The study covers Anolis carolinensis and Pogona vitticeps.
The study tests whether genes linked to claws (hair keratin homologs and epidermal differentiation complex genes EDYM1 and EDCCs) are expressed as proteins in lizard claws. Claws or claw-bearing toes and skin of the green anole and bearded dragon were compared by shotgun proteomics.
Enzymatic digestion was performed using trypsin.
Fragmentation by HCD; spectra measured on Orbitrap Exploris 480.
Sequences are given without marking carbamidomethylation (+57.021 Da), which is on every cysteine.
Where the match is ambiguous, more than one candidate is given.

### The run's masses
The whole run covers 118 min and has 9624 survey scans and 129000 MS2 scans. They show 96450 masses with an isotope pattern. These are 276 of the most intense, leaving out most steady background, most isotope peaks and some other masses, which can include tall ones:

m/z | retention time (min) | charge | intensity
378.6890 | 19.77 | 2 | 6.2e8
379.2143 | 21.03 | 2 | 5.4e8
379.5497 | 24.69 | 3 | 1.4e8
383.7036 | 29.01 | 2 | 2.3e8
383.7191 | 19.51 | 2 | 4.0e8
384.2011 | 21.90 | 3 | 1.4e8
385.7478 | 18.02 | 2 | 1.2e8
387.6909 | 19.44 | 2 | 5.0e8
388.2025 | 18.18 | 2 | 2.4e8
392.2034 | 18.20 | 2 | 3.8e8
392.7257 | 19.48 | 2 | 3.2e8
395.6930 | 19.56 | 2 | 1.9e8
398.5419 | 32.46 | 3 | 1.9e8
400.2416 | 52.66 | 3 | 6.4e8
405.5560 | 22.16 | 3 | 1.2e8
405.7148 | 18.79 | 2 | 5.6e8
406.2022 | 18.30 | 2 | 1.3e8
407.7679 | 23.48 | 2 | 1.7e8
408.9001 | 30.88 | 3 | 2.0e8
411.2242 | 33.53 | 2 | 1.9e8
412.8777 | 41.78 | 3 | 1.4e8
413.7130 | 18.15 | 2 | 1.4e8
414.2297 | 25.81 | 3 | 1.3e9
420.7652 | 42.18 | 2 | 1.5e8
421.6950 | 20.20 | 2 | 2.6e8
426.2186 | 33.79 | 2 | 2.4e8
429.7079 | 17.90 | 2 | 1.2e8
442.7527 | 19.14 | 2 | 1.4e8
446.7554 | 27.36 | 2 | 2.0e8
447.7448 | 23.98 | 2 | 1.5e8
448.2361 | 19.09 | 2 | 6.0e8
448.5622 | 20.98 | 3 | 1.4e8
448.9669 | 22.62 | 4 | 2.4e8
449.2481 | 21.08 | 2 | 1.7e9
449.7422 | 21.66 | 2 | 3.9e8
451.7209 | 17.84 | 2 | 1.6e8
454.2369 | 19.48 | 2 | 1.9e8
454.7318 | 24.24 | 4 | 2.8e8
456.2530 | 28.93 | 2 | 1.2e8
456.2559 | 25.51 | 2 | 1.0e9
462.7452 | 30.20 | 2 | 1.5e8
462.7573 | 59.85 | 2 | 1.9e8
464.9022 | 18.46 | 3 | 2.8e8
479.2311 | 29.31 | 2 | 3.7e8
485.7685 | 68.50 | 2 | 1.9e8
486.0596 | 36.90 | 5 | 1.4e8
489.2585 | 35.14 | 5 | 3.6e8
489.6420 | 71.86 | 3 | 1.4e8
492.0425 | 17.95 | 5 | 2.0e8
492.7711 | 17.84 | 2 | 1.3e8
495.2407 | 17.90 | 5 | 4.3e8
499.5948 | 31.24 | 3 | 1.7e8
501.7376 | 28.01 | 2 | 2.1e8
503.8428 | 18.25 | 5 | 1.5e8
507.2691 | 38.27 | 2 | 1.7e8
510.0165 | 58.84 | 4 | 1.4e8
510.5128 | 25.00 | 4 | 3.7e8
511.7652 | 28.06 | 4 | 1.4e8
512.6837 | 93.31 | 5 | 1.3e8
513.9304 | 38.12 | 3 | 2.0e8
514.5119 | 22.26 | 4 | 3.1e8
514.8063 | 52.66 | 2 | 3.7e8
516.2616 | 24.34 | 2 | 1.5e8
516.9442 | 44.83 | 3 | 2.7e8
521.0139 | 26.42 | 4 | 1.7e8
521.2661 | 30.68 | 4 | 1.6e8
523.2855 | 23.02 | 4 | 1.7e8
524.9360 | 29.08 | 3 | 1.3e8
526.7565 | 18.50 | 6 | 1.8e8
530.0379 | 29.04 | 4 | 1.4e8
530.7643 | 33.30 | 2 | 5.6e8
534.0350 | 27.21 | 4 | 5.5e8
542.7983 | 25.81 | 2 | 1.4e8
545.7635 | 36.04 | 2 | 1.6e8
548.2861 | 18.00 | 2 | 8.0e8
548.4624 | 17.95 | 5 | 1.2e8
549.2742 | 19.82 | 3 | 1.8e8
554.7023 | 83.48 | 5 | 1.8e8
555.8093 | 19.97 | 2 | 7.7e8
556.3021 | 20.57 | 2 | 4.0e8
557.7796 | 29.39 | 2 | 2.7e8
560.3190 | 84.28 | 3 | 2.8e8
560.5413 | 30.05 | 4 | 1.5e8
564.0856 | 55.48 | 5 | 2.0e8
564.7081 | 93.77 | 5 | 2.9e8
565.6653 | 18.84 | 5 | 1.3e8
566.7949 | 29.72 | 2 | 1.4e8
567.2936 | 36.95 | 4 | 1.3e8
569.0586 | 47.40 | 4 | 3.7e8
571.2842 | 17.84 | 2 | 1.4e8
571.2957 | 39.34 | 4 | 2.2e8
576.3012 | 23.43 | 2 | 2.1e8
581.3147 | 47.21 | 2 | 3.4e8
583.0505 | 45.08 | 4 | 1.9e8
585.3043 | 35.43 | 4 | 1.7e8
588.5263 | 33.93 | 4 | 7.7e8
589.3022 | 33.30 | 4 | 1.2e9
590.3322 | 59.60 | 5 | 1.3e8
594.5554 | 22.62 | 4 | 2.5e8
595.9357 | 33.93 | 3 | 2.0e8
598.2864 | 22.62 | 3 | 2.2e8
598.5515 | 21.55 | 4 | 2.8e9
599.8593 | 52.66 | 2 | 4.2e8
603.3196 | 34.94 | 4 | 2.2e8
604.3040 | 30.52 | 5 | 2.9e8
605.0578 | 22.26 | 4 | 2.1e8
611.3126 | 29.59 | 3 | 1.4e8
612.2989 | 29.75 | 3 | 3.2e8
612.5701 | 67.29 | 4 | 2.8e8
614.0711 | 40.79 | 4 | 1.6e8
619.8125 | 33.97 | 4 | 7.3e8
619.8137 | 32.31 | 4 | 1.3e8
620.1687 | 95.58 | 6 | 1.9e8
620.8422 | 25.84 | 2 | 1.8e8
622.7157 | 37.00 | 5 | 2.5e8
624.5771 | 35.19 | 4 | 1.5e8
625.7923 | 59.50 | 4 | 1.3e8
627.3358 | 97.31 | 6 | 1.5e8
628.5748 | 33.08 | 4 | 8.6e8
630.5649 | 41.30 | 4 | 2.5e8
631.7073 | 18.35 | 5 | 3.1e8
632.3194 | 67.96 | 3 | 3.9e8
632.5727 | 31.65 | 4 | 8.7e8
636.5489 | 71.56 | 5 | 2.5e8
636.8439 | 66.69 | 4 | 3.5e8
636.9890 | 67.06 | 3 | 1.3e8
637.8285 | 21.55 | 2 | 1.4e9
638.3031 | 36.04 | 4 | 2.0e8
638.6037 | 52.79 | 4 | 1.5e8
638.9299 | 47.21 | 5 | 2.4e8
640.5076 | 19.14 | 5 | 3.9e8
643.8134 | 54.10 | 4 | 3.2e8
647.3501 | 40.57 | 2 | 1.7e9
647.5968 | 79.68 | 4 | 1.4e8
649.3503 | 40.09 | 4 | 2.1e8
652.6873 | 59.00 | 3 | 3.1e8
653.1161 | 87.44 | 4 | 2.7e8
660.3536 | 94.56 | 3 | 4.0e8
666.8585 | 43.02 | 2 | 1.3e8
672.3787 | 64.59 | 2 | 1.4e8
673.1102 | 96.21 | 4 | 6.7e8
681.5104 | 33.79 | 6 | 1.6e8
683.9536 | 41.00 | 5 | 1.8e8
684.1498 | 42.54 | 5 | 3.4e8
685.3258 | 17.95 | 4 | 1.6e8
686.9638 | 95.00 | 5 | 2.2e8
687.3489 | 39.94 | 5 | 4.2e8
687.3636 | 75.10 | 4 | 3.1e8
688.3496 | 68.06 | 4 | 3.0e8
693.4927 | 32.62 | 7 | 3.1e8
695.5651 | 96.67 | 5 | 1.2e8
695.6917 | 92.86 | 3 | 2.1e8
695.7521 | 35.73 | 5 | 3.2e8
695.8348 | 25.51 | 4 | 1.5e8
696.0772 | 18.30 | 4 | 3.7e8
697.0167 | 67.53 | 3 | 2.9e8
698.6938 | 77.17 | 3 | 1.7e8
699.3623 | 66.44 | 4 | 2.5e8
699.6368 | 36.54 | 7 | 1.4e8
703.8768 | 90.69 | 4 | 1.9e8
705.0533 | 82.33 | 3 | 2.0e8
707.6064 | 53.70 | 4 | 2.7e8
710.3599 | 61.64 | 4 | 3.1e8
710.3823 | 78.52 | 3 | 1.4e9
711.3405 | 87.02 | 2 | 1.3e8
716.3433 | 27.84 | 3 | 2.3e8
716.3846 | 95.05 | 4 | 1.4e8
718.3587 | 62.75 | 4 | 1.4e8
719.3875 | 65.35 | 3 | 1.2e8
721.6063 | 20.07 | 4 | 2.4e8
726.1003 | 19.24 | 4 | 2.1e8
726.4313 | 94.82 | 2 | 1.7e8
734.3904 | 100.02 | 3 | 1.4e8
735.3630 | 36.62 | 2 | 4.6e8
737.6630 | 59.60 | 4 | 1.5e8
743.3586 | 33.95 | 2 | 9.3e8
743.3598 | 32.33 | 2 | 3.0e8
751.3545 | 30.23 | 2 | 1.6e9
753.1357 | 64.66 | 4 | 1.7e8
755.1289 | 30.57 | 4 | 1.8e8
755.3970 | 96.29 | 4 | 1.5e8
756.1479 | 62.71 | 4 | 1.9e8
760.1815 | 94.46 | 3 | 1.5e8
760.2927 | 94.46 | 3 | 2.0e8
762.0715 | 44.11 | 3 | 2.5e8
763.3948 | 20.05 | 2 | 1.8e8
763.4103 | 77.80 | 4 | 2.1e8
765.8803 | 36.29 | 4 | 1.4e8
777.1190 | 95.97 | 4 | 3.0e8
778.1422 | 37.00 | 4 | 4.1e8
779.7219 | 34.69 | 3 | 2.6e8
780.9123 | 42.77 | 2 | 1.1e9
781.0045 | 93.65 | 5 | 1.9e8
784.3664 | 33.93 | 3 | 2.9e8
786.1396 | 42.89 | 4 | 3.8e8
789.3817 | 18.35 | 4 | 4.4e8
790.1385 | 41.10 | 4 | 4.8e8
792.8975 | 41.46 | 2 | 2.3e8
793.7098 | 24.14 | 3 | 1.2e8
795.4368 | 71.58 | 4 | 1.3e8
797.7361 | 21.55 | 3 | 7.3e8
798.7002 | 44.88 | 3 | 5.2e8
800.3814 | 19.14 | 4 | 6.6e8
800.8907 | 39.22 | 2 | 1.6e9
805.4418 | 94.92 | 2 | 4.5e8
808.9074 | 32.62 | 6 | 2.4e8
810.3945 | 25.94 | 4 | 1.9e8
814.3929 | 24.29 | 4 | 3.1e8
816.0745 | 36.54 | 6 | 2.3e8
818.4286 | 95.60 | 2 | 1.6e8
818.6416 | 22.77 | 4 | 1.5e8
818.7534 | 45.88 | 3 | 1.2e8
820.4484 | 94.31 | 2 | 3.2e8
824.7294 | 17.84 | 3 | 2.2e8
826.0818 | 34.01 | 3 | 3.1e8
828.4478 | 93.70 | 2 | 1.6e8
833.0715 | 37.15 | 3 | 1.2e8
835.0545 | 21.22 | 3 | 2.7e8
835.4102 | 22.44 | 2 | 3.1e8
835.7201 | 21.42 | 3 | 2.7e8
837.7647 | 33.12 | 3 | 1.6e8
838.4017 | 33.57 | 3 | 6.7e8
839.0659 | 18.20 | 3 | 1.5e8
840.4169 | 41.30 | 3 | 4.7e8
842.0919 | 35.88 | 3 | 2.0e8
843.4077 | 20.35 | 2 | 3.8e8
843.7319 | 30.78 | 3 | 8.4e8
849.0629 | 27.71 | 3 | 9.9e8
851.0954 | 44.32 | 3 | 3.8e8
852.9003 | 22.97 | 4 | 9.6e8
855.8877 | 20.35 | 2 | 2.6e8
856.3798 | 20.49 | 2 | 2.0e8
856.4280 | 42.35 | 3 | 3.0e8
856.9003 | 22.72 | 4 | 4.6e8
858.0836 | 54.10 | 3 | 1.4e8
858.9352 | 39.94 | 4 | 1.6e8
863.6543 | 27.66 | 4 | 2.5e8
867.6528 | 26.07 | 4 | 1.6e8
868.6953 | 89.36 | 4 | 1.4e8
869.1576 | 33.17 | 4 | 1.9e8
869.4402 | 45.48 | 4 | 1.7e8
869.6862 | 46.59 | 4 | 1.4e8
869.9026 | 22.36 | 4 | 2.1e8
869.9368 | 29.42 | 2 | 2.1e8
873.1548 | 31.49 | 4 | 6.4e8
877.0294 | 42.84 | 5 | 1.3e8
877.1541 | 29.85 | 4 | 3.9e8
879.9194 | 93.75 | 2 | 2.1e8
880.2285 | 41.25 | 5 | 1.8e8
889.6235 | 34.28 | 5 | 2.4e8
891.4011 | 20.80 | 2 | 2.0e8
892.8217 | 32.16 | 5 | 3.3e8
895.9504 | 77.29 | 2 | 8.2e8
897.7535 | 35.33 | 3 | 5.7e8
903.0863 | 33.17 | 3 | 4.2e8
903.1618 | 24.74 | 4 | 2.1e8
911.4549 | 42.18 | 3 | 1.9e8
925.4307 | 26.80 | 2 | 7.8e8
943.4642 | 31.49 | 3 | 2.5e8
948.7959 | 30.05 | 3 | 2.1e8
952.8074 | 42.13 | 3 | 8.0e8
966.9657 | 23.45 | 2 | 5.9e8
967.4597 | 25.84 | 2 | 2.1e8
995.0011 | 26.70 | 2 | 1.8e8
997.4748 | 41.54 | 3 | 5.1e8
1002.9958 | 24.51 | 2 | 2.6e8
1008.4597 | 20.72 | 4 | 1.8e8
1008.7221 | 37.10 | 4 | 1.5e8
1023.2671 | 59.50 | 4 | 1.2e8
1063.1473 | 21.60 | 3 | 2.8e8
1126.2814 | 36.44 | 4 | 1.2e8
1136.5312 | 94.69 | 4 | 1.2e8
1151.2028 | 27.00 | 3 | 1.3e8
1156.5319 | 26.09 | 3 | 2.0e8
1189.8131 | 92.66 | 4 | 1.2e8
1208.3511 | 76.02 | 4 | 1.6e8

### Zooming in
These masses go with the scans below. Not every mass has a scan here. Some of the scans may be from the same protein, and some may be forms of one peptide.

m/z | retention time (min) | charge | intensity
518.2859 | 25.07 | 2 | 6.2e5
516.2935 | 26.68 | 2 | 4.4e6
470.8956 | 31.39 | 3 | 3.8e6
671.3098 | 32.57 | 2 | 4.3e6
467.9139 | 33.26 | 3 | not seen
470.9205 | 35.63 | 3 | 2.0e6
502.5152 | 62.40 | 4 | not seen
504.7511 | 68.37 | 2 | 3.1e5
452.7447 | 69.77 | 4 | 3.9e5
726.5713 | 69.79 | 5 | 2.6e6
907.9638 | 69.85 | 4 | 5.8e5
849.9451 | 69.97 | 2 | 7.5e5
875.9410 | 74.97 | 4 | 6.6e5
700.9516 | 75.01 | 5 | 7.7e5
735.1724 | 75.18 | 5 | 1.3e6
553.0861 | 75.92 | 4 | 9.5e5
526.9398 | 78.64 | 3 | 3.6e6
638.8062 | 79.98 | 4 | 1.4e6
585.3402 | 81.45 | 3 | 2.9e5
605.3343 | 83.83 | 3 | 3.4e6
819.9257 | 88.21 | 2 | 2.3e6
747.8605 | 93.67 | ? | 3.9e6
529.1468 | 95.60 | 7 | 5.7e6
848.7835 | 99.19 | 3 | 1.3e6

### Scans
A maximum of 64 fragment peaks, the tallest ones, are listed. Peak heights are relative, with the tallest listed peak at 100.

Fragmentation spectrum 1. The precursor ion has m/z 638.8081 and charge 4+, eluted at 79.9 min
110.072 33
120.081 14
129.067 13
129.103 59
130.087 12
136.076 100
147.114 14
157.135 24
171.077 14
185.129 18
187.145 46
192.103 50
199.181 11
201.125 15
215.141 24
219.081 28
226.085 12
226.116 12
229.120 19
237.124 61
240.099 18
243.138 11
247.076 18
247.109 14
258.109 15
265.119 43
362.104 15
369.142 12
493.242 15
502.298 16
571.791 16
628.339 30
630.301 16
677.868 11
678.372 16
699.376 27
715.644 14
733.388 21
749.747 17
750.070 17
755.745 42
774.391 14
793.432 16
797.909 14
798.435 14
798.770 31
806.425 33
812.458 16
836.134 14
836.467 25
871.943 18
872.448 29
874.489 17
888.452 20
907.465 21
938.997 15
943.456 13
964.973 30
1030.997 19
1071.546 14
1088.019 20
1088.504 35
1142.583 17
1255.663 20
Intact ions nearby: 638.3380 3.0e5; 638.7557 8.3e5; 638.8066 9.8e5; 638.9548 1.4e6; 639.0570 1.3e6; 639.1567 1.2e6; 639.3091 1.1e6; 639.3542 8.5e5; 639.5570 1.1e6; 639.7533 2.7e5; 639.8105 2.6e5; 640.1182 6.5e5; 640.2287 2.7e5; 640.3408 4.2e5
ID: YTIDMDAMEQVLAKQNAHTMNK
Conf.: 99%
Not ruled out: none
Annotated peaks:
110.07,Imm-H
129.10,y1-H2O
130.09,y1-NH3
136.08,Imm-Y
147.11,y1
157.14,int(LA-CO)
185.13,int(LA)
187.15,int(TI-CO)
201.13,int(ID-CO)
215.14,int(TI)
219.08,int(DM-CO)
229.12,int(ID)
237.12,a2
240.10,int(EQ-H2O)
247.08,int(DM)
247.11,b2-H2O
258.11,int(EQ)
265.12,b2
362.10,int(DMD)
493.24,y4
571.79,y10^2
628.34,y11^2
630.30,y5
677.87,y12^2
678.37,y12^2 isotope
733.39,y13-NH3^2
797.91,y14-NH3^2
806.43,y14^2
871.94,y15^2
872.45,y15^2 isotope
907.47,y16^2
943.46,y8
964.97,y17^2
1071.55,y9
1088.02,y19^2
1142.58,y10
1255.66,y11

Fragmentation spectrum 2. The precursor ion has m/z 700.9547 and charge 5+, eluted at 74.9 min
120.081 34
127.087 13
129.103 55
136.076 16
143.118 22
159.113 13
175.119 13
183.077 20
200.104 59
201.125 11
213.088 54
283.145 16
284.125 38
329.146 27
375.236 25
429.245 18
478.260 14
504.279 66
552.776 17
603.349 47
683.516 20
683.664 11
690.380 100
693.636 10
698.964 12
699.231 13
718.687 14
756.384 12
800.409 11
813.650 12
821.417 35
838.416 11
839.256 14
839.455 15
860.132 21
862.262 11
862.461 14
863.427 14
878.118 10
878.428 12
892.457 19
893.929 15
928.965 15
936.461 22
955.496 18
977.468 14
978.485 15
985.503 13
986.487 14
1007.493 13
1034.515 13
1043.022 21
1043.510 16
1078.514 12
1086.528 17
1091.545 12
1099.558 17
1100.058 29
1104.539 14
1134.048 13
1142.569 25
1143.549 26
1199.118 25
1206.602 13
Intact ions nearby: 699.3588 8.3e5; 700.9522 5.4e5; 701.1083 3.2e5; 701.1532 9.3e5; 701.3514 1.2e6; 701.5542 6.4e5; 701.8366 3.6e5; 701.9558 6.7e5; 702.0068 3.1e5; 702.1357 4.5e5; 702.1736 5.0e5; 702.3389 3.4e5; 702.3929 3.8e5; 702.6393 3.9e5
ID: AQEVVTDTNYRQHLHNYTLLPDAMSVELSR
Conf.: 90%
Not ruled out: none
Annotated peaks:
136.08,Imm-Y
175.12,y1
183.08,b2-NH3
200.10,b2
201.13,int(VT)
213.09,int(PD)
284.13,int(PDA)
329.15,b3
375.24,y3
504.28,y4
552.78,y10^2
603.35,y5
690.38,y6
821.42,y7
892.46,y8
1007.49,y9
1086.53,y10-H2O
1104.54,y10
1134.05,b19-NH3^2
1142.57,b19^2
1199.12,b20^2

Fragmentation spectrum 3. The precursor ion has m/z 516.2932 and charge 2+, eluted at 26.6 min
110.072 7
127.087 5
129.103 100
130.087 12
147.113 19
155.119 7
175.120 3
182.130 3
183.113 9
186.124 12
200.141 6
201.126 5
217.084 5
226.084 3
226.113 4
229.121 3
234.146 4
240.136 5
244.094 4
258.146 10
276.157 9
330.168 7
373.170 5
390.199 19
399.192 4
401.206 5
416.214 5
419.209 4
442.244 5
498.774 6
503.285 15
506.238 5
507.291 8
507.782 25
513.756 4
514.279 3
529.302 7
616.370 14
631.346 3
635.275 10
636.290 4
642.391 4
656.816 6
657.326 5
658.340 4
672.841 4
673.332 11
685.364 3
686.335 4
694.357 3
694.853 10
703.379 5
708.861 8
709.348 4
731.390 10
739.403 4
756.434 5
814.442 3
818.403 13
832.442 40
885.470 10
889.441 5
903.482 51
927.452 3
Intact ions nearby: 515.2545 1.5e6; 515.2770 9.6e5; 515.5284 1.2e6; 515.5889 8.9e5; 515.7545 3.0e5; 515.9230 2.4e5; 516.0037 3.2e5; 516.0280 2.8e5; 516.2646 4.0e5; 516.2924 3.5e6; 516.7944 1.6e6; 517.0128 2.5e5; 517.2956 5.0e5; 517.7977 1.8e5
ID: KATDILNEK
Conf.: 99%
Not ruled out: none
Annotated peaks:
129.10,y1-H2O
130.09,y1-NH3
147.11,y1
182.13,b2-H2O
183.11,b2-NH3
200.14,b2
201.13,int(DI-CO)
217.08,int(TD)
226.08,int(NE-H2O)
229.12,int(DI)
244.09,int(NE)
258.15,y2-H2O
276.16,y2
330.17,int(TDI)
373.17,y3-NH3
390.20,y3
399.19,b4-NH3
401.21,int(ATDI)
416.21,b4
503.29,y4
507.29,p-H2O^2
507.78,p-NH3^2
529.30,b5
616.37,y5
642.39,b6
731.39,y6
739.40,b7-NH3
756.43,b7
814.44,y7-H2O
832.44,y7
885.47,b8
903.48,y8

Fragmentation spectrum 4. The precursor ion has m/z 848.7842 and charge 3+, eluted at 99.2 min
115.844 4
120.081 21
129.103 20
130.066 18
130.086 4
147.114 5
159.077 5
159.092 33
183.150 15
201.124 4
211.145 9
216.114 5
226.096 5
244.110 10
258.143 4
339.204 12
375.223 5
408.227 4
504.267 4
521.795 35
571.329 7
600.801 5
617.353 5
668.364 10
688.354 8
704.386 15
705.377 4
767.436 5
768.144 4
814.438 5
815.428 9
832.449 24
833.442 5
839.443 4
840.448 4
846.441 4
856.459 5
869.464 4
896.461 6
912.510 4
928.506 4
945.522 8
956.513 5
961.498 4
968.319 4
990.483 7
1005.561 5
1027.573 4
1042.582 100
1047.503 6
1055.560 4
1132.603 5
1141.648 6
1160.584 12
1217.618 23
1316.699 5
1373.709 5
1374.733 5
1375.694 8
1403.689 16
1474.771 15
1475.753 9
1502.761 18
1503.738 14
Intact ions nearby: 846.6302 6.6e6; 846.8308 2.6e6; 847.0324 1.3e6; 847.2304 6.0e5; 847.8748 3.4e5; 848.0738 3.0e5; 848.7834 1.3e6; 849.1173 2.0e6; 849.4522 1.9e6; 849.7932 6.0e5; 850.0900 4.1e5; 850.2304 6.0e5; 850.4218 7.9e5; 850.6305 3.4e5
ID: ADFNSWLRGIGWVPIQSLEVEK
Conf.: 99%
Not ruled out: none
Annotated peaks:
120.08,Imm-F
129.10,y1-H2O
130.07,y2-NH3^2
130.09,y1-NH3
147.11,y1
159.08,a2
159.09,Imm-W
183.15,int(PI-CO)
201.12,int(SL)
211.15,int(PI)
216.11,int(GW-CO)
244.11,int(GW)
258.14,y2-H2O
339.20,int(PIQ)
375.22,y3
504.27,y4
521.80,y9^2
571.33,y10^2
600.80,b11-NH3^2
617.35,y5
668.36,int(PIQSLE)
704.39,y6
814.44,y7-H2O
832.45,y7
928.51,y8-NH3
945.52,y8
990.48,b8
1005.56,y17^2
1042.58,y9
1047.50,b9
1141.65,y10
1160.58,b10
1217.62,b11
1375.69,a12
1403.69,b12
1474.77,a13
1502.76,b13

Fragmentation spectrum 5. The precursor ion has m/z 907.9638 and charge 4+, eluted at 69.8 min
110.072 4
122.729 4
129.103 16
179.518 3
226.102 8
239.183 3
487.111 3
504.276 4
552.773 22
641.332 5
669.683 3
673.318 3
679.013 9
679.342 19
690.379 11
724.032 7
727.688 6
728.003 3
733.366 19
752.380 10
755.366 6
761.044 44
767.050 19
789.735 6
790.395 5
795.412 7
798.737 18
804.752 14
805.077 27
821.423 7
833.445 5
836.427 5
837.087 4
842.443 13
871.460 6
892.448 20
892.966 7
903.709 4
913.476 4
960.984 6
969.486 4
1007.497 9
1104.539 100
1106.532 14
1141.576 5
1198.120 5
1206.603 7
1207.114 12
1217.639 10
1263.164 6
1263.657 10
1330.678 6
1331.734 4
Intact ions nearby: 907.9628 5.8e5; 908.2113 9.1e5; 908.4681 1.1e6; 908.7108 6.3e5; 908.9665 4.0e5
Against scan 2, the neutral mass is about 128.09 Da heavier. Recurring here: that scan's y4, y6, y7, y8, y9, y10 and y10^2. Shifted by that mass, divided by the ion's charge: scan 2's b19^2 to 1206.60 (b20^2 here), b20^2 to 1263.16 (b21^2 here).
ID: KAQEVVTDTNYRQHLHNYTLLPDAMSVELSR
Conf.: 90%
Not ruled out: none
Annotated peaks:
110.07,Imm-H
504.28,y4
552.77,y10^2
679.01,b17^3
679.34,b17^3 isotope
690.38,y6
733.37,b18^3
767.05,b19^3
804.75,b20^3
821.42,y7
842.44,b21^3
871.46,b8
892.45,y8
903.71,p-NH3^4
960.98,b16^2
1007.50,y9
1104.54,y10
1206.60,b20^2
1207.11,b20^2 isotope
1217.64,y11
1263.16,b21^2
1263.66,b21^2 isotope
1330.68,y12

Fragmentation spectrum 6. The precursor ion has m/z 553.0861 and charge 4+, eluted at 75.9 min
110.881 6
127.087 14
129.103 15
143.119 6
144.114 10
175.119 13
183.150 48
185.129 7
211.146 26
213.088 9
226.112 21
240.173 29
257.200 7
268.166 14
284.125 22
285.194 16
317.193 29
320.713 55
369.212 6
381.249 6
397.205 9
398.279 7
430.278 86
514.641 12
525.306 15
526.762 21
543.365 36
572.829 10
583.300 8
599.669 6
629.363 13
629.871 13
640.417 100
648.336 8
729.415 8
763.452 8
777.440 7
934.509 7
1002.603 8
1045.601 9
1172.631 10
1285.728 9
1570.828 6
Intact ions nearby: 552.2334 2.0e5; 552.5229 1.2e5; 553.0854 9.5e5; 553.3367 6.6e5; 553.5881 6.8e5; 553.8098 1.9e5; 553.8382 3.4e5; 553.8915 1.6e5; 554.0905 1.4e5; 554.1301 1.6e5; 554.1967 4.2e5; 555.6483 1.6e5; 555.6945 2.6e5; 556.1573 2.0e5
ID: K[Carbamyl]LIAKGYDLKPDAIPIIAAR
Conf.: 30%
Not ruled out: [Carbamyl]-KLIAKGYDLKPDAIPIIAAR, probability 5%
The site of the modification is ambiguous.
Annotated peaks for the leading candidate:
144.11,a1
175.12,y1
183.15,int(IP-CO)
185.13,int(IA)
211.15,int(IP)
213.09,int(PD)
257.20,a2
268.17,b2-NH3
284.13,int(PDA)
285.19,b2
317.19,y3
320.71,y6^2
381.25,b3-NH3
398.28,b3
430.28,y4
543.37,y5
640.42,y6
1045.60,b9

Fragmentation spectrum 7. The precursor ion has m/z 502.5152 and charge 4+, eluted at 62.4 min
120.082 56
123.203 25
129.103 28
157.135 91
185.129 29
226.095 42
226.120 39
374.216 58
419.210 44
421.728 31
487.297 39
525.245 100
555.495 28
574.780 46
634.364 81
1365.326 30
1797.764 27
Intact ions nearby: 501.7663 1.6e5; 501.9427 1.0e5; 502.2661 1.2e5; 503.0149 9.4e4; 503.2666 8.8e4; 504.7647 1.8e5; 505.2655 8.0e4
ID: HK[Carbamyl]YHLDPDVPQFIQAR
Conf.: 35%
Not ruled out: none
Annotated peaks:
120.08,Imm-F
226.12,int(PQ)
374.22,y3
419.21,b6^2
421.73,y7-NH3^2
487.30,y4
525.25,b8^2
574.78,b9^2
634.36,y5

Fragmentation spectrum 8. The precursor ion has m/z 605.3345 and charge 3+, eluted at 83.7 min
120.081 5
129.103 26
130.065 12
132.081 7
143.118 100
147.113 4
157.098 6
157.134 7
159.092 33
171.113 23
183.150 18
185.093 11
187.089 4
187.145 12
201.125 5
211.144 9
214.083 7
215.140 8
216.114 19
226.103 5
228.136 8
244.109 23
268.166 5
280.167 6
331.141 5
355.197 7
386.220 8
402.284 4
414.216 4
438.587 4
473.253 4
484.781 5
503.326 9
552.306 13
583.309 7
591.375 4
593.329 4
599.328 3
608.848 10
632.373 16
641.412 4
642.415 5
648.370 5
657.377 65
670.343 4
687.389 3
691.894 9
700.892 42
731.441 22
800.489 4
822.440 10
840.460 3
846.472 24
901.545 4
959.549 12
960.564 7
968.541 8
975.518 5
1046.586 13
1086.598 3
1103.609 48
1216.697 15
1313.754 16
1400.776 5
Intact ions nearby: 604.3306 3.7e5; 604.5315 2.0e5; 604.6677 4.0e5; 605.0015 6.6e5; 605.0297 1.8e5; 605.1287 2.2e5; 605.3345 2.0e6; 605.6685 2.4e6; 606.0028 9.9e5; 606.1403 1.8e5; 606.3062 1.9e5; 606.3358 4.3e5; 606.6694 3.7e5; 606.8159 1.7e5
ID: GIGWSPLGSLDVETVRK
Conf.: 99%
Not ruled out: none
Annotated peaks:
129.10,y1-H2O
143.12,a2
147.11,y1
157.10,int(SP-CO)
159.09,Imm-W
171.11,b2
183.15,int(PL-CO)
185.09,int(SP)
201.13,int(SL)
211.14,int(PL)
216.11,int(GW-CO)
228.14,b3
244.11,int(GW)
268.17,int(PLG)
331.14,int(GWS)
355.20,int(SPLG)
386.22,a4
402.28,y3
414.22,b4
503.33,y4
552.31,y10^2
583.31,int(PLGSLD)
599.33,p-H2O^3
608.85,y11^2
632.37,y5
648.37,y12-H2O^2
657.38,y12^2
691.89,y13-H2O^2
700.89,y13^2
731.44,y6
822.44,y15^2
846.47,y7
959.55,y8
1046.59,y9
1103.61,y10
1216.70,y11
1313.75,y12
1400.78,y13

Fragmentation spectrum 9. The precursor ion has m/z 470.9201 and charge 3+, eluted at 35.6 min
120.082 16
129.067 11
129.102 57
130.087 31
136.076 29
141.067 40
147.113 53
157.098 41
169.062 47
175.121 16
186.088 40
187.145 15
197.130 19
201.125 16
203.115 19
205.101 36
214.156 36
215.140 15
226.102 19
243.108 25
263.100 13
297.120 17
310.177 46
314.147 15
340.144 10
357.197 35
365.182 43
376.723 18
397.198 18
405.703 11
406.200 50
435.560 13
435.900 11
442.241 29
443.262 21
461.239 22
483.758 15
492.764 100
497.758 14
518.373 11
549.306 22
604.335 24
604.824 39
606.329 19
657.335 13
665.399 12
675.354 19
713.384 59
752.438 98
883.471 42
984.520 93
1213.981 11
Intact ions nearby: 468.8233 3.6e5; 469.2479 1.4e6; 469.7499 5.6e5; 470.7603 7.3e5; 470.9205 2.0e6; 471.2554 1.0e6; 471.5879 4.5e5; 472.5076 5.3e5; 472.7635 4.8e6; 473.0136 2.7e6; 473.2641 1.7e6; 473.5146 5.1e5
ID: ANQITMSNKLYK
Conf.: 99%
Not ruled out: none
Annotated peaks:
129.10,y1-H2O
130.09,y1-NH3
136.08,Imm-Y
147.11,y1
169.06,b2-NH3
186.09,b2
187.15,int(IT-CO)
197.13,int(IT-H2O)
215.14,int(IT)
243.11,int(NQ)
297.12,b3-NH3
310.18,y2
314.15,b3
376.72,y6^2
442.24,y7^2
443.26,int(SNKL)
483.76,y8-H2O^2
492.76,y8^2
549.31,y9^2
604.34,y10-H2O^2
604.82,y10-NH3^2
665.40,y5
752.44,y6
883.47,y7
984.52,y8

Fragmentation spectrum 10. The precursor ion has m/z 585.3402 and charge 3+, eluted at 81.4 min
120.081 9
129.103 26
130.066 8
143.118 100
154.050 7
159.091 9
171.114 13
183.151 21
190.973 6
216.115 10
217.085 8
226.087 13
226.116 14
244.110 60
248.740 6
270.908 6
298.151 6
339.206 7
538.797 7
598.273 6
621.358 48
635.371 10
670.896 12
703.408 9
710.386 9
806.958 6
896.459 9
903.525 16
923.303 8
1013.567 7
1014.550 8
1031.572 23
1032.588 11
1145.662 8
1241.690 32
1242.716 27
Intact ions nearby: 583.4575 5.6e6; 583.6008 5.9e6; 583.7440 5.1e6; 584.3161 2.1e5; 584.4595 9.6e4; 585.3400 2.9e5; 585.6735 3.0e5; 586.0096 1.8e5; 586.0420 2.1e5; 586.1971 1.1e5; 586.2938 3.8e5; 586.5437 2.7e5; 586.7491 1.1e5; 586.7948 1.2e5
ID: GIGWVPIQSLEVEKAK
Conf.: 90%
Not ruled out: none
Annotated peaks:
129.10,y1-H2O
143.12,a2
159.09,Imm-W
171.11,b2
216.12,int(GW-CO)
244.11,int(GW)
339.21,int(PIQ)
621.36,y11^2
670.90,y12^2
703.41,y6
903.53,y8
1013.57,y9-H2O
1014.55,y9-NH3
1031.57,y9
1241.69,y11

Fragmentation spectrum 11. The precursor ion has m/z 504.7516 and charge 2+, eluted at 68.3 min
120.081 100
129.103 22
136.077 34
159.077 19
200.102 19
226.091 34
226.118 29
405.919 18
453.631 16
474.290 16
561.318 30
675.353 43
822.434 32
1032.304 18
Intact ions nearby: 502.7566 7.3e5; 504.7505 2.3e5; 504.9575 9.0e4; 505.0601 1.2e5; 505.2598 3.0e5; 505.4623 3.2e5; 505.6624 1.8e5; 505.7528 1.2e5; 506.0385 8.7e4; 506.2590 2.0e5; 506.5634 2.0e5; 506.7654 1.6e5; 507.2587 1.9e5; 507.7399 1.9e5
ID: ADFNSWLR
Conf.: 99%
Not ruled out: none
Annotated peaks:
120.08,Imm-F
159.08,a2
474.29,y3
561.32,y4
675.35,y5
822.43,y6

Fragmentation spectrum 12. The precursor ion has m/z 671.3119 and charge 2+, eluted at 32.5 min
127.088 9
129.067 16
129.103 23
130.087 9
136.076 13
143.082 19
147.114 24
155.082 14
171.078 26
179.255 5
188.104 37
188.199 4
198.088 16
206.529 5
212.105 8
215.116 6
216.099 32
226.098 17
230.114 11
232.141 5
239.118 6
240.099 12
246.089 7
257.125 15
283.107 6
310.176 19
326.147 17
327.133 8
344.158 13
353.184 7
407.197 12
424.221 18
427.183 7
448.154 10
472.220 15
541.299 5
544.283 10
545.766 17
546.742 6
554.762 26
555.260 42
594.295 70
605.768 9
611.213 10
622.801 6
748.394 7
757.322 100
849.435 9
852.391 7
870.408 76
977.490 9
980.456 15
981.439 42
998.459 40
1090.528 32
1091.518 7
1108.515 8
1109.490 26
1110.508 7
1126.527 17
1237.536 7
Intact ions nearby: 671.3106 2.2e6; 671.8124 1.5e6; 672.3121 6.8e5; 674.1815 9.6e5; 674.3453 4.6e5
ID: NTQQLSDMNYK
Conf.: 99%
Not ruled out: none
Annotated peaks:
129.10,y1-H2O
130.09,y1-NH3
136.08,Imm-Y
147.11,y1
188.10,a2
198.09,b2-H2O
212.11,int(TQ-H2O)
216.10,b2
230.11,int(TQ)
257.13,int(QQ)
310.18,y2
326.15,b3-H2O
327.13,b3-NH3
344.16,b3
407.20,y3-NH3
424.22,y3
448.15,int(SDMN)
472.22,b4
554.76,y9-H2O^2
555.26,y4
757.32,y6
852.39,y7-H2O
870.41,y7
980.46,y8-H2O
981.44,y8-NH3
998.46,y8
1108.52,y9-H2O
1109.49,y9-NH3
1126.53,y9

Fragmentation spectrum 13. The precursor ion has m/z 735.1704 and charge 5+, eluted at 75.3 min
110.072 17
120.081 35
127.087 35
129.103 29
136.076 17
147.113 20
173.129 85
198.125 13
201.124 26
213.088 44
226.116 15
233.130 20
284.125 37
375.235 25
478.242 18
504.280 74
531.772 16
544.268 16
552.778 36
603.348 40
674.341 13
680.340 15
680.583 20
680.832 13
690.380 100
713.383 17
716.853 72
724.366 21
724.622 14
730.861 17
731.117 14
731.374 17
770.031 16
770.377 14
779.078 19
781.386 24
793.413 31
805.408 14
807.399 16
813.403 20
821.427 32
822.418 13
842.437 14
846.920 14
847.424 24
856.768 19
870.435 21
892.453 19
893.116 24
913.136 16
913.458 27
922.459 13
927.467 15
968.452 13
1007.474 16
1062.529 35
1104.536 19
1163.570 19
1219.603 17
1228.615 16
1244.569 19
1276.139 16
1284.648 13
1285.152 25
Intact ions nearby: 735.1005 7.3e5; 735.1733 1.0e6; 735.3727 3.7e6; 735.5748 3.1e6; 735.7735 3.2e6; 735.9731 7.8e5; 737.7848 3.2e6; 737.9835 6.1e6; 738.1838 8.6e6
ID: unknown

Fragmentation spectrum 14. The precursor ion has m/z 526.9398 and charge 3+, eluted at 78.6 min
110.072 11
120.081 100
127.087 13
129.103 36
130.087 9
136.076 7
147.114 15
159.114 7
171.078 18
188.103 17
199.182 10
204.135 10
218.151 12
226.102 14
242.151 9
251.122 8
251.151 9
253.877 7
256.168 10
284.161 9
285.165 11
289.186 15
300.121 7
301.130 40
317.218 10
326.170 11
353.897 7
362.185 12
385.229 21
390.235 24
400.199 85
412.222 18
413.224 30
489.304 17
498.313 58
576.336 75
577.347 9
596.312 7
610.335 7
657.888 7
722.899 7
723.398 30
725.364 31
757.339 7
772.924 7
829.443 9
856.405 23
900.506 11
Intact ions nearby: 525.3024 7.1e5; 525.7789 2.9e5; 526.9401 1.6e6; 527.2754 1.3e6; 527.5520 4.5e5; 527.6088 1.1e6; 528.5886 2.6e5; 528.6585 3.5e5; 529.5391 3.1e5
ID: YHVPLDMFSVTAAK
Conf.: 99%
Not ruled out: none
Annotated peaks:
110.07,Imm-H
120.08,Imm-F
129.10,y1-H2O
130.09,y1-NH3
136.08,Imm-Y
147.11,y1
218.15,y2
289.19,y3
301.13,b2
326.17,int(PLD)
390.24,y4
400.20,b3
489.30,y5
576.34,y6
610.34,b5
723.40,y7
725.36,b6
856.41,b7

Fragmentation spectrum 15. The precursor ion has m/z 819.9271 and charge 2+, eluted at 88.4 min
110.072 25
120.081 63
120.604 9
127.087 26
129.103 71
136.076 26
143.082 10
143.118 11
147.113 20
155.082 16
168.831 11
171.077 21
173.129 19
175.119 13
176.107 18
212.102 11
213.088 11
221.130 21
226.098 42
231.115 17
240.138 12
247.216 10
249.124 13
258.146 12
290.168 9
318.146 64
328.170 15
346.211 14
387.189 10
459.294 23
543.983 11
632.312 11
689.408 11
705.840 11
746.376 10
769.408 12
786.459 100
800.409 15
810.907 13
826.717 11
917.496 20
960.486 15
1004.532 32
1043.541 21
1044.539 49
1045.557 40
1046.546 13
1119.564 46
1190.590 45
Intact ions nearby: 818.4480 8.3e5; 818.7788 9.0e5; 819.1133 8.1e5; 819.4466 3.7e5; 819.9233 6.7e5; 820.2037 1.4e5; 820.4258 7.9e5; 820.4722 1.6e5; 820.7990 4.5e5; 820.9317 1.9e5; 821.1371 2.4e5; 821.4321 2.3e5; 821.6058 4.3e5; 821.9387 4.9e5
ID: FTSLADSMPMVLAQK
Conf.: 90%
Not ruled out: none
Annotated peaks:
120.08,Imm-F
129.10,y1-H2O
147.11,y1
221.13,a2
231.12,b2-H2O
249.12,b2
258.15,y2-NH3
318.15,b3-H2O
328.17,int(PMV)
346.21,y3
387.19,int(SLAD)
459.29,y4
689.41,y6
746.38,y14^2
786.46,y7
810.91,p-H2O^2
917.50,y8
1004.53,y9
1119.56,y10
1190.59,y11

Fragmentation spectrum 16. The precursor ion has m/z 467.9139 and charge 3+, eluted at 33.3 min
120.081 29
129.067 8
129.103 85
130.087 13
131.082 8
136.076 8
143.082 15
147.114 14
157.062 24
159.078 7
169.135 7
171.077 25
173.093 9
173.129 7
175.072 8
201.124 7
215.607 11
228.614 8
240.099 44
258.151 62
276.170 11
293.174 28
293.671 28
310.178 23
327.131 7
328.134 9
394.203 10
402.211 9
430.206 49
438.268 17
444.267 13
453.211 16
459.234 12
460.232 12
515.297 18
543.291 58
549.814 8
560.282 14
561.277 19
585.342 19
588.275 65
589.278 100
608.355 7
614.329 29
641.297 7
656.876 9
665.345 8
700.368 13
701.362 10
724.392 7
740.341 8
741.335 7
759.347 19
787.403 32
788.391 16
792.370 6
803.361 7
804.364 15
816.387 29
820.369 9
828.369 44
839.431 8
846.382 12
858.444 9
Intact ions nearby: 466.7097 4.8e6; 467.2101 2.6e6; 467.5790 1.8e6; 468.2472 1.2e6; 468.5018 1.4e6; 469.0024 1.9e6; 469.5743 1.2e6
ID: ASRDIASDFKYK picked at isotope +1
Conf.: 99%
Not ruled out: none
Annotated peaks:
120.08,Imm-F
129.10,y1-H2O
130.09,y1-NH3
131.08,a2
136.08,Imm-Y
147.11,y1
159.08,b2
215.61,b4^2
293.17,y4^2
310.18,y2
394.20,y6^2
402.21,a4
430.21,b4
438.27,y3
515.30,a5
543.29,b5
585.34,y4
614.33,b6
665.35,y11^2
700.37,y5
701.36,b7
787.40,y6
788.39,a8
816.39,b8
858.44,y7

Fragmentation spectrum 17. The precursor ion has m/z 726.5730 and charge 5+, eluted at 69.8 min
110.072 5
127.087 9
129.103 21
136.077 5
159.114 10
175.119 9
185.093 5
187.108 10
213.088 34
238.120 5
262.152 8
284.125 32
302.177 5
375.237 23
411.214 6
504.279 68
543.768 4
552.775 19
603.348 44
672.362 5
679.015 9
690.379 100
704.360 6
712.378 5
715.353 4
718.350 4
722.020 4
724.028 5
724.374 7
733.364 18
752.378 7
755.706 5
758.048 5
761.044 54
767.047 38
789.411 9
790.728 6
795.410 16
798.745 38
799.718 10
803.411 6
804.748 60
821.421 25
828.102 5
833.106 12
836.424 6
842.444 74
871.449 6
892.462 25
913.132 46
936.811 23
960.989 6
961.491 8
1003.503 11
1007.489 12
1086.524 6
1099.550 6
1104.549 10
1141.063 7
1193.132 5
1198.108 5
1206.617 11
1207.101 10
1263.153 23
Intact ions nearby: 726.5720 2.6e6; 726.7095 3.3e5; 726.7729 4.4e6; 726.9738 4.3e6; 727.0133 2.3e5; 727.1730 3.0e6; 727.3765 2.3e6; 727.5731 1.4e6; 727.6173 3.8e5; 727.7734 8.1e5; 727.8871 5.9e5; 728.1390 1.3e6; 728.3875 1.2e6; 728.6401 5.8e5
Same neutral mass as scan 5, in a different charge state and at about the same time. Recurring here: that scan's b21^3, y4, y6, y7, y8, y9, y10 and y10^2.
ID: KAQEVVTDTNYRQHLHNYTLLPDAMSVELSR
Conf.: 99%
Not ruled out: none
Annotated peaks:
110.07,Imm-H
136.08,Imm-Y
159.11,int(SV-CO)
175.12,y1
185.09,int(PD-CO)
187.11,int(SV)
213.09,int(PD)
262.15,y2
284.13,int(PDA)
302.18,y5^2
375.24,y3
411.21,y7^2
504.28,y4
543.77,b10^2
552.78,y10^2
603.35,y5
672.36,y6-H2O
679.02,b17^3
690.38,y6
733.36,b18^3
767.05,b19^3
789.41,y14-NH3^2
803.41,y7-H2O
804.75,b20^3
821.42,y7
842.44,b21^3
871.45,b8
892.46,y8
913.13,b23^3
936.81,b24^3
960.99,b16^2
961.49,b16^2 isotope
1007.49,y9
1099.55,b18^2
1104.55,y10
1141.06,b19-H2O^2
1198.11,b20-NH3^2
1206.62,b20^2
1263.15,b21^2

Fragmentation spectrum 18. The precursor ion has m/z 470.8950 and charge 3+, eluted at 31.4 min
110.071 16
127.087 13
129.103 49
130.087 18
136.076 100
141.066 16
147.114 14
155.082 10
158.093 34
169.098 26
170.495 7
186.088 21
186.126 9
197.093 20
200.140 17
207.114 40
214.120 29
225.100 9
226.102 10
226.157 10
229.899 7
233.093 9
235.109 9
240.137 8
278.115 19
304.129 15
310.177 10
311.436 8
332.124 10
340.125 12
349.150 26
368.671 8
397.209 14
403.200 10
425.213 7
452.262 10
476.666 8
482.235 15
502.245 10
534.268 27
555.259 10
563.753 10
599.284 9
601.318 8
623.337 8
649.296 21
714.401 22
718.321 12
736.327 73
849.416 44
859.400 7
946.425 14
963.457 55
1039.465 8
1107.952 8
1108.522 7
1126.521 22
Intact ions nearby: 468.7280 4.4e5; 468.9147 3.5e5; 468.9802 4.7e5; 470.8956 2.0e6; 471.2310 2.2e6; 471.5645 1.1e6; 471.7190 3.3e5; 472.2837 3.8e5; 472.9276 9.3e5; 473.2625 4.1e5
ID: VNAYNLSDHSYK
Conf.: 99%
Not ruled out: none
Annotated peaks:
110.07,Imm-H
129.10,y1-H2O
130.09,y1-NH3
136.08,Imm-Y
147.11,y1
158.09,int(NA-CO)
186.09,int(NA)
186.13,a2
197.09,b2-NH3
207.11,int(AY-CO)
214.12,b2
225.10,int(HS)
235.11,int(AY)
278.12,int(YN)
310.18,y2
340.13,int(SDH)
349.15,int(NAY)
368.67,y6^2
397.21,y3
425.21,y7^2
482.24,y8^2
534.27,y4
555.26,y9-NH3^2
599.28,y10^2
649.30,y5
718.32,y6-H2O
736.33,y6
849.42,y7
859.40,b8-H2O
946.43,y8-NH3
963.46,y8
1108.52,y9-H2O
1126.52,y9

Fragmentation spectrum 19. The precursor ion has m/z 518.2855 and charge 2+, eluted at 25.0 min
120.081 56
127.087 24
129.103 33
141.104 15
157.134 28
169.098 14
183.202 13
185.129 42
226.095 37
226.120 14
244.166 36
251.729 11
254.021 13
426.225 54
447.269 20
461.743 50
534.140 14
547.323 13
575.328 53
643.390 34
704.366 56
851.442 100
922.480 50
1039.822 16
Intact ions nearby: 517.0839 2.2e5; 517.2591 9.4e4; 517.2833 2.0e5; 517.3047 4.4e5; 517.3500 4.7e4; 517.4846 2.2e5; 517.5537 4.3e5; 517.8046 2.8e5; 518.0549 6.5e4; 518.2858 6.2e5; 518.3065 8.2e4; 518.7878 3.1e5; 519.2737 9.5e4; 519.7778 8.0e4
ID: LAFEQSRGK
Conf.: 99%
Not ruled out: none
Annotated peaks:
120.08,Imm-F
129.10,y1-H2O
157.13,a2
185.13,b2
426.23,y7^2
447.27,y4
461.74,y8^2
575.33,y5
704.37,y6
851.44,y7
922.48,y8

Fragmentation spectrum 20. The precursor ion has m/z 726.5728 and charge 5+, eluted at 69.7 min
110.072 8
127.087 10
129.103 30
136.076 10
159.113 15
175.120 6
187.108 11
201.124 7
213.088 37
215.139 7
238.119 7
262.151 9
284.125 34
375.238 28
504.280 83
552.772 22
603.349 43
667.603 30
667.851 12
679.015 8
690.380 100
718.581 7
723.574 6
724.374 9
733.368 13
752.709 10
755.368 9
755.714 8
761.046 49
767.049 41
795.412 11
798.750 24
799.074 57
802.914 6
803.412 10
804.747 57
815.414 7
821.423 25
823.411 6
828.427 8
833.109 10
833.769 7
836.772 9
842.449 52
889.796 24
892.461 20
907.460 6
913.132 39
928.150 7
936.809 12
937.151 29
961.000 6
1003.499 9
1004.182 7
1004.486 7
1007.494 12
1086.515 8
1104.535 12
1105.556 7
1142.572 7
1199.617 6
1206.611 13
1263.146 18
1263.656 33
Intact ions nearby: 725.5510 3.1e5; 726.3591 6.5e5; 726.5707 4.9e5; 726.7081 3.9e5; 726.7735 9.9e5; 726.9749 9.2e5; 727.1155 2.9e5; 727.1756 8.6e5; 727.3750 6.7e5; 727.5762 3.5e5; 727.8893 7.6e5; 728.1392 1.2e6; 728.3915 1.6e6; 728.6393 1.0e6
Same precursor as scan 17 and at about the same time. The peaks in common include that scan's y4, y5, y6, y7, y8, y9, y10 and y10^2.
ID: KAQEVVTDTNYRQHLHNYTLLPDAMSVELSR
Conf.: 99%
Not ruled out: none
Annotated peaks:
110.07,Imm-H
136.08,Imm-Y
159.11,int(SV-CO)
175.12,y1
187.11,int(SV)
201.12,int(VT)
213.09,int(PD)
215.14,int(TL)
262.15,y2
284.13,int(PDA)
375.24,y3
504.28,y4
552.77,y10^2
603.35,y5
679.02,b17^3
690.38,y6
733.37,b18^3
767.05,b19^3
803.41,y7-H2O
804.75,b20^3
821.42,y7
842.45,b21^3
892.46,y8
913.13,b23^3
936.81,b24^3
937.15,b24^3 isotope
961.00,b16^2
1007.49,y9
1104.54,y10
1199.62,y11-H2O
1206.61,b20^2
1263.15,b21^2
1263.66,b21^2 isotope

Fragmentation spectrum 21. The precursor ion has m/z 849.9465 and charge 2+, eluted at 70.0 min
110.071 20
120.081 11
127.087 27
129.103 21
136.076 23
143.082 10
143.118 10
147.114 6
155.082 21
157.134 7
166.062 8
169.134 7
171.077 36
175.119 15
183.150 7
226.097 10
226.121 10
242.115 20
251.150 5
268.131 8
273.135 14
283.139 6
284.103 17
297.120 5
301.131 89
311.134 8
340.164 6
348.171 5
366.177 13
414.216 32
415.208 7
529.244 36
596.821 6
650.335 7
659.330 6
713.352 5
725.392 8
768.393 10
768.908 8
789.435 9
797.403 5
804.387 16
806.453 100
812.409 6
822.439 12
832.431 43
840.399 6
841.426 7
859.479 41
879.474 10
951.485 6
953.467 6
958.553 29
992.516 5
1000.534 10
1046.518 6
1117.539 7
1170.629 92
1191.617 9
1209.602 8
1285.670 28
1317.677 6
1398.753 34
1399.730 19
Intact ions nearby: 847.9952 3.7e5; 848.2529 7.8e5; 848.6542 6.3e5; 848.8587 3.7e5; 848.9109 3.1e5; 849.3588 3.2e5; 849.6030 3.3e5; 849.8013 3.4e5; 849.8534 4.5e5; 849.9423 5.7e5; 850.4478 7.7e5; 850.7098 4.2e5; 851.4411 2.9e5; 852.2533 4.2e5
ID: YHLDPDVPQFIQAR
Conf.: 90%
Not ruled out: none
Annotated peaks:
110.07,Imm-H
120.08,Imm-F
136.08,Imm-Y
175.12,y1
226.12,int(PQ)
251.15,int(HL)
273.14,a2
301.13,b2
366.18,int(HLD)
414.22,b3
529.24,b4
768.39,y13^2
840.40,b7
841.43,p-NH3^2
859.48,y7
958.55,y8
1170.63,y10
1285.67,y11
1398.75,y12

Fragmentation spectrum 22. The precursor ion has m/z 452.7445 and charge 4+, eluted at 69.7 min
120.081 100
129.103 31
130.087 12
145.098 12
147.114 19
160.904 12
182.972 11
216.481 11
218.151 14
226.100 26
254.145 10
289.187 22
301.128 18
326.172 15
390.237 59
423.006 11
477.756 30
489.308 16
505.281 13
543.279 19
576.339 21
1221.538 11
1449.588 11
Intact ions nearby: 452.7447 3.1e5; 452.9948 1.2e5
Compared with scan 14, the neutral mass is about 229.15 Da heavier. The peaks in common include that scan's y1, y2, y3, y4, y5 and y6.
ID: TKYHVPLDMFSVTAAK
Conf.: 99%
Not ruled out: none
Annotated peaks:
120.08,Imm-F
129.10,y1-H2O
130.09,y1-NH3
145.10,y3^2
147.11,y1
218.15,y2
289.19,y3
326.17,int(PLD)
390.24,y4
477.76,b8^2
489.31,y5
543.28,b9^2
576.34,y6

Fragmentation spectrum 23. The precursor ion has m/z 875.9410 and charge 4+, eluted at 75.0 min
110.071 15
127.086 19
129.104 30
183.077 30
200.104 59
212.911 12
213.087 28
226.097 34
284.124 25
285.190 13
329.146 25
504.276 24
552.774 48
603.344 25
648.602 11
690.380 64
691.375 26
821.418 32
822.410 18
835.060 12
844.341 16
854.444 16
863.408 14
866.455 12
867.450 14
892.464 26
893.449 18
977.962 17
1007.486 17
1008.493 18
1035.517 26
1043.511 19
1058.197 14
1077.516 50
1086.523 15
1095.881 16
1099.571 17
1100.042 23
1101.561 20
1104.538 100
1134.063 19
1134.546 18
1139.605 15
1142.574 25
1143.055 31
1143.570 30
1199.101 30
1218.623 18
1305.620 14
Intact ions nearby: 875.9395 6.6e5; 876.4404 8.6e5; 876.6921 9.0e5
Same neutral mass as scan 2, in a different charge state and at about the same time. Shared peaks include scan 2's y4, y5, y6, y7, y8, y9, y10 and y10^2.
ID: AQEVVTDTNYRQHLHNYTLLPDAMSVELSR
Conf.: 90%
Not ruled out: none
Annotated peaks:
110.07,Imm-H
183.08,b2-NH3
200.10,b2
213.09,int(PD)
284.12,int(PDA)
329.15,b3
504.28,y4
552.77,y10^2
603.34,y5
690.38,y6
821.42,y7
892.46,y8
1007.49,y9
1008.49,y9 isotope
1058.20,y27^3
1077.52,b18-NH3^2
1086.52,y10-H2O
1104.54,y10
1134.06,b19-NH3^2
1142.57,b19^2
1199.10,b20^2

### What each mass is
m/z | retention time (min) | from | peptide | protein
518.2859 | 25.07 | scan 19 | LAFEQSRGK | NEB
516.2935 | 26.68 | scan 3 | KATDILNEK | NEB
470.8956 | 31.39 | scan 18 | VNAYNLSDHSYK | NEB
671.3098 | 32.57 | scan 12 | NTQQLSDMNYK | NEB
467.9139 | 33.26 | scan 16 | ASRDIASDFKYK picked at isotope +1 | NEB
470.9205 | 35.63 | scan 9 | ANQITMSNKLYK | NEB
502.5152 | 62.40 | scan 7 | HK[Carbamyl]YHLDPDVPQFIQAR (only a guess) | NEB, if the peptide is right
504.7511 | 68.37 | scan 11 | ADFNSWLR | NEB
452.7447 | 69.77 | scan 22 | TKYHVPLDMFSVTAAK | NEB
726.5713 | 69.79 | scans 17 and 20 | KAQEVVTDTNYRQHLHNYTLLPDAMSVELSR | NEB
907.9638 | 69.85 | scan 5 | KAQEVVTDTNYRQHLHNYTLLPDAMSVELSR | NEB
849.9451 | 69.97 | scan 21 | YHLDPDVPQFIQAR | NEB
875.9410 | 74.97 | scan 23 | AQEVVTDTNYRQHLHNYTLLPDAMSVELSR | NEB
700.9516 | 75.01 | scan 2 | AQEVVTDTNYRQHLHNYTLLPDAMSVELSR | NEB
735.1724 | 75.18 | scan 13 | unlabelled | -
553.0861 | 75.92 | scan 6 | K[Carbamyl]LIAKGYDLKPDAIPIIAAR (only a guess) | NEB, if the peptide is right
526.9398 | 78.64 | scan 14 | YHVPLDMFSVTAAK | NEB
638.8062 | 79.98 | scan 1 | YTIDMDAMEQVLAKQNAHTMNK | NEB
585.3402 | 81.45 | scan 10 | GIGWVPIQSLEVEKAK | NEB
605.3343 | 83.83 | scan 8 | GIGWSPLGSLDVETVRK | NEB
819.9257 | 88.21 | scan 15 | FTSLADSMPMVLAQK | NEB
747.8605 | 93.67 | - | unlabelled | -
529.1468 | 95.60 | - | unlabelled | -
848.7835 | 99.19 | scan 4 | ADFNSWLRGIGWVPIQSLEVEK | NEB

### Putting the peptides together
- Scans 1, 2, 3, 4, 5, 8, 9, 10, 11, 12, 14, 15, 16, 17, 18, 19, 20, 21, 22 and 23: 17 peptides of Nebulin isoform X1 (NEB, A0ABM5F1Q5). These scans cover residues 1442-1458, 1477-1502, 1512-1537, 1619-1665, 1678-1710, 1721-1742, 1770-1781 and 1806-1826 of its 7282 residues. Scans 6 and 7 may belong here too.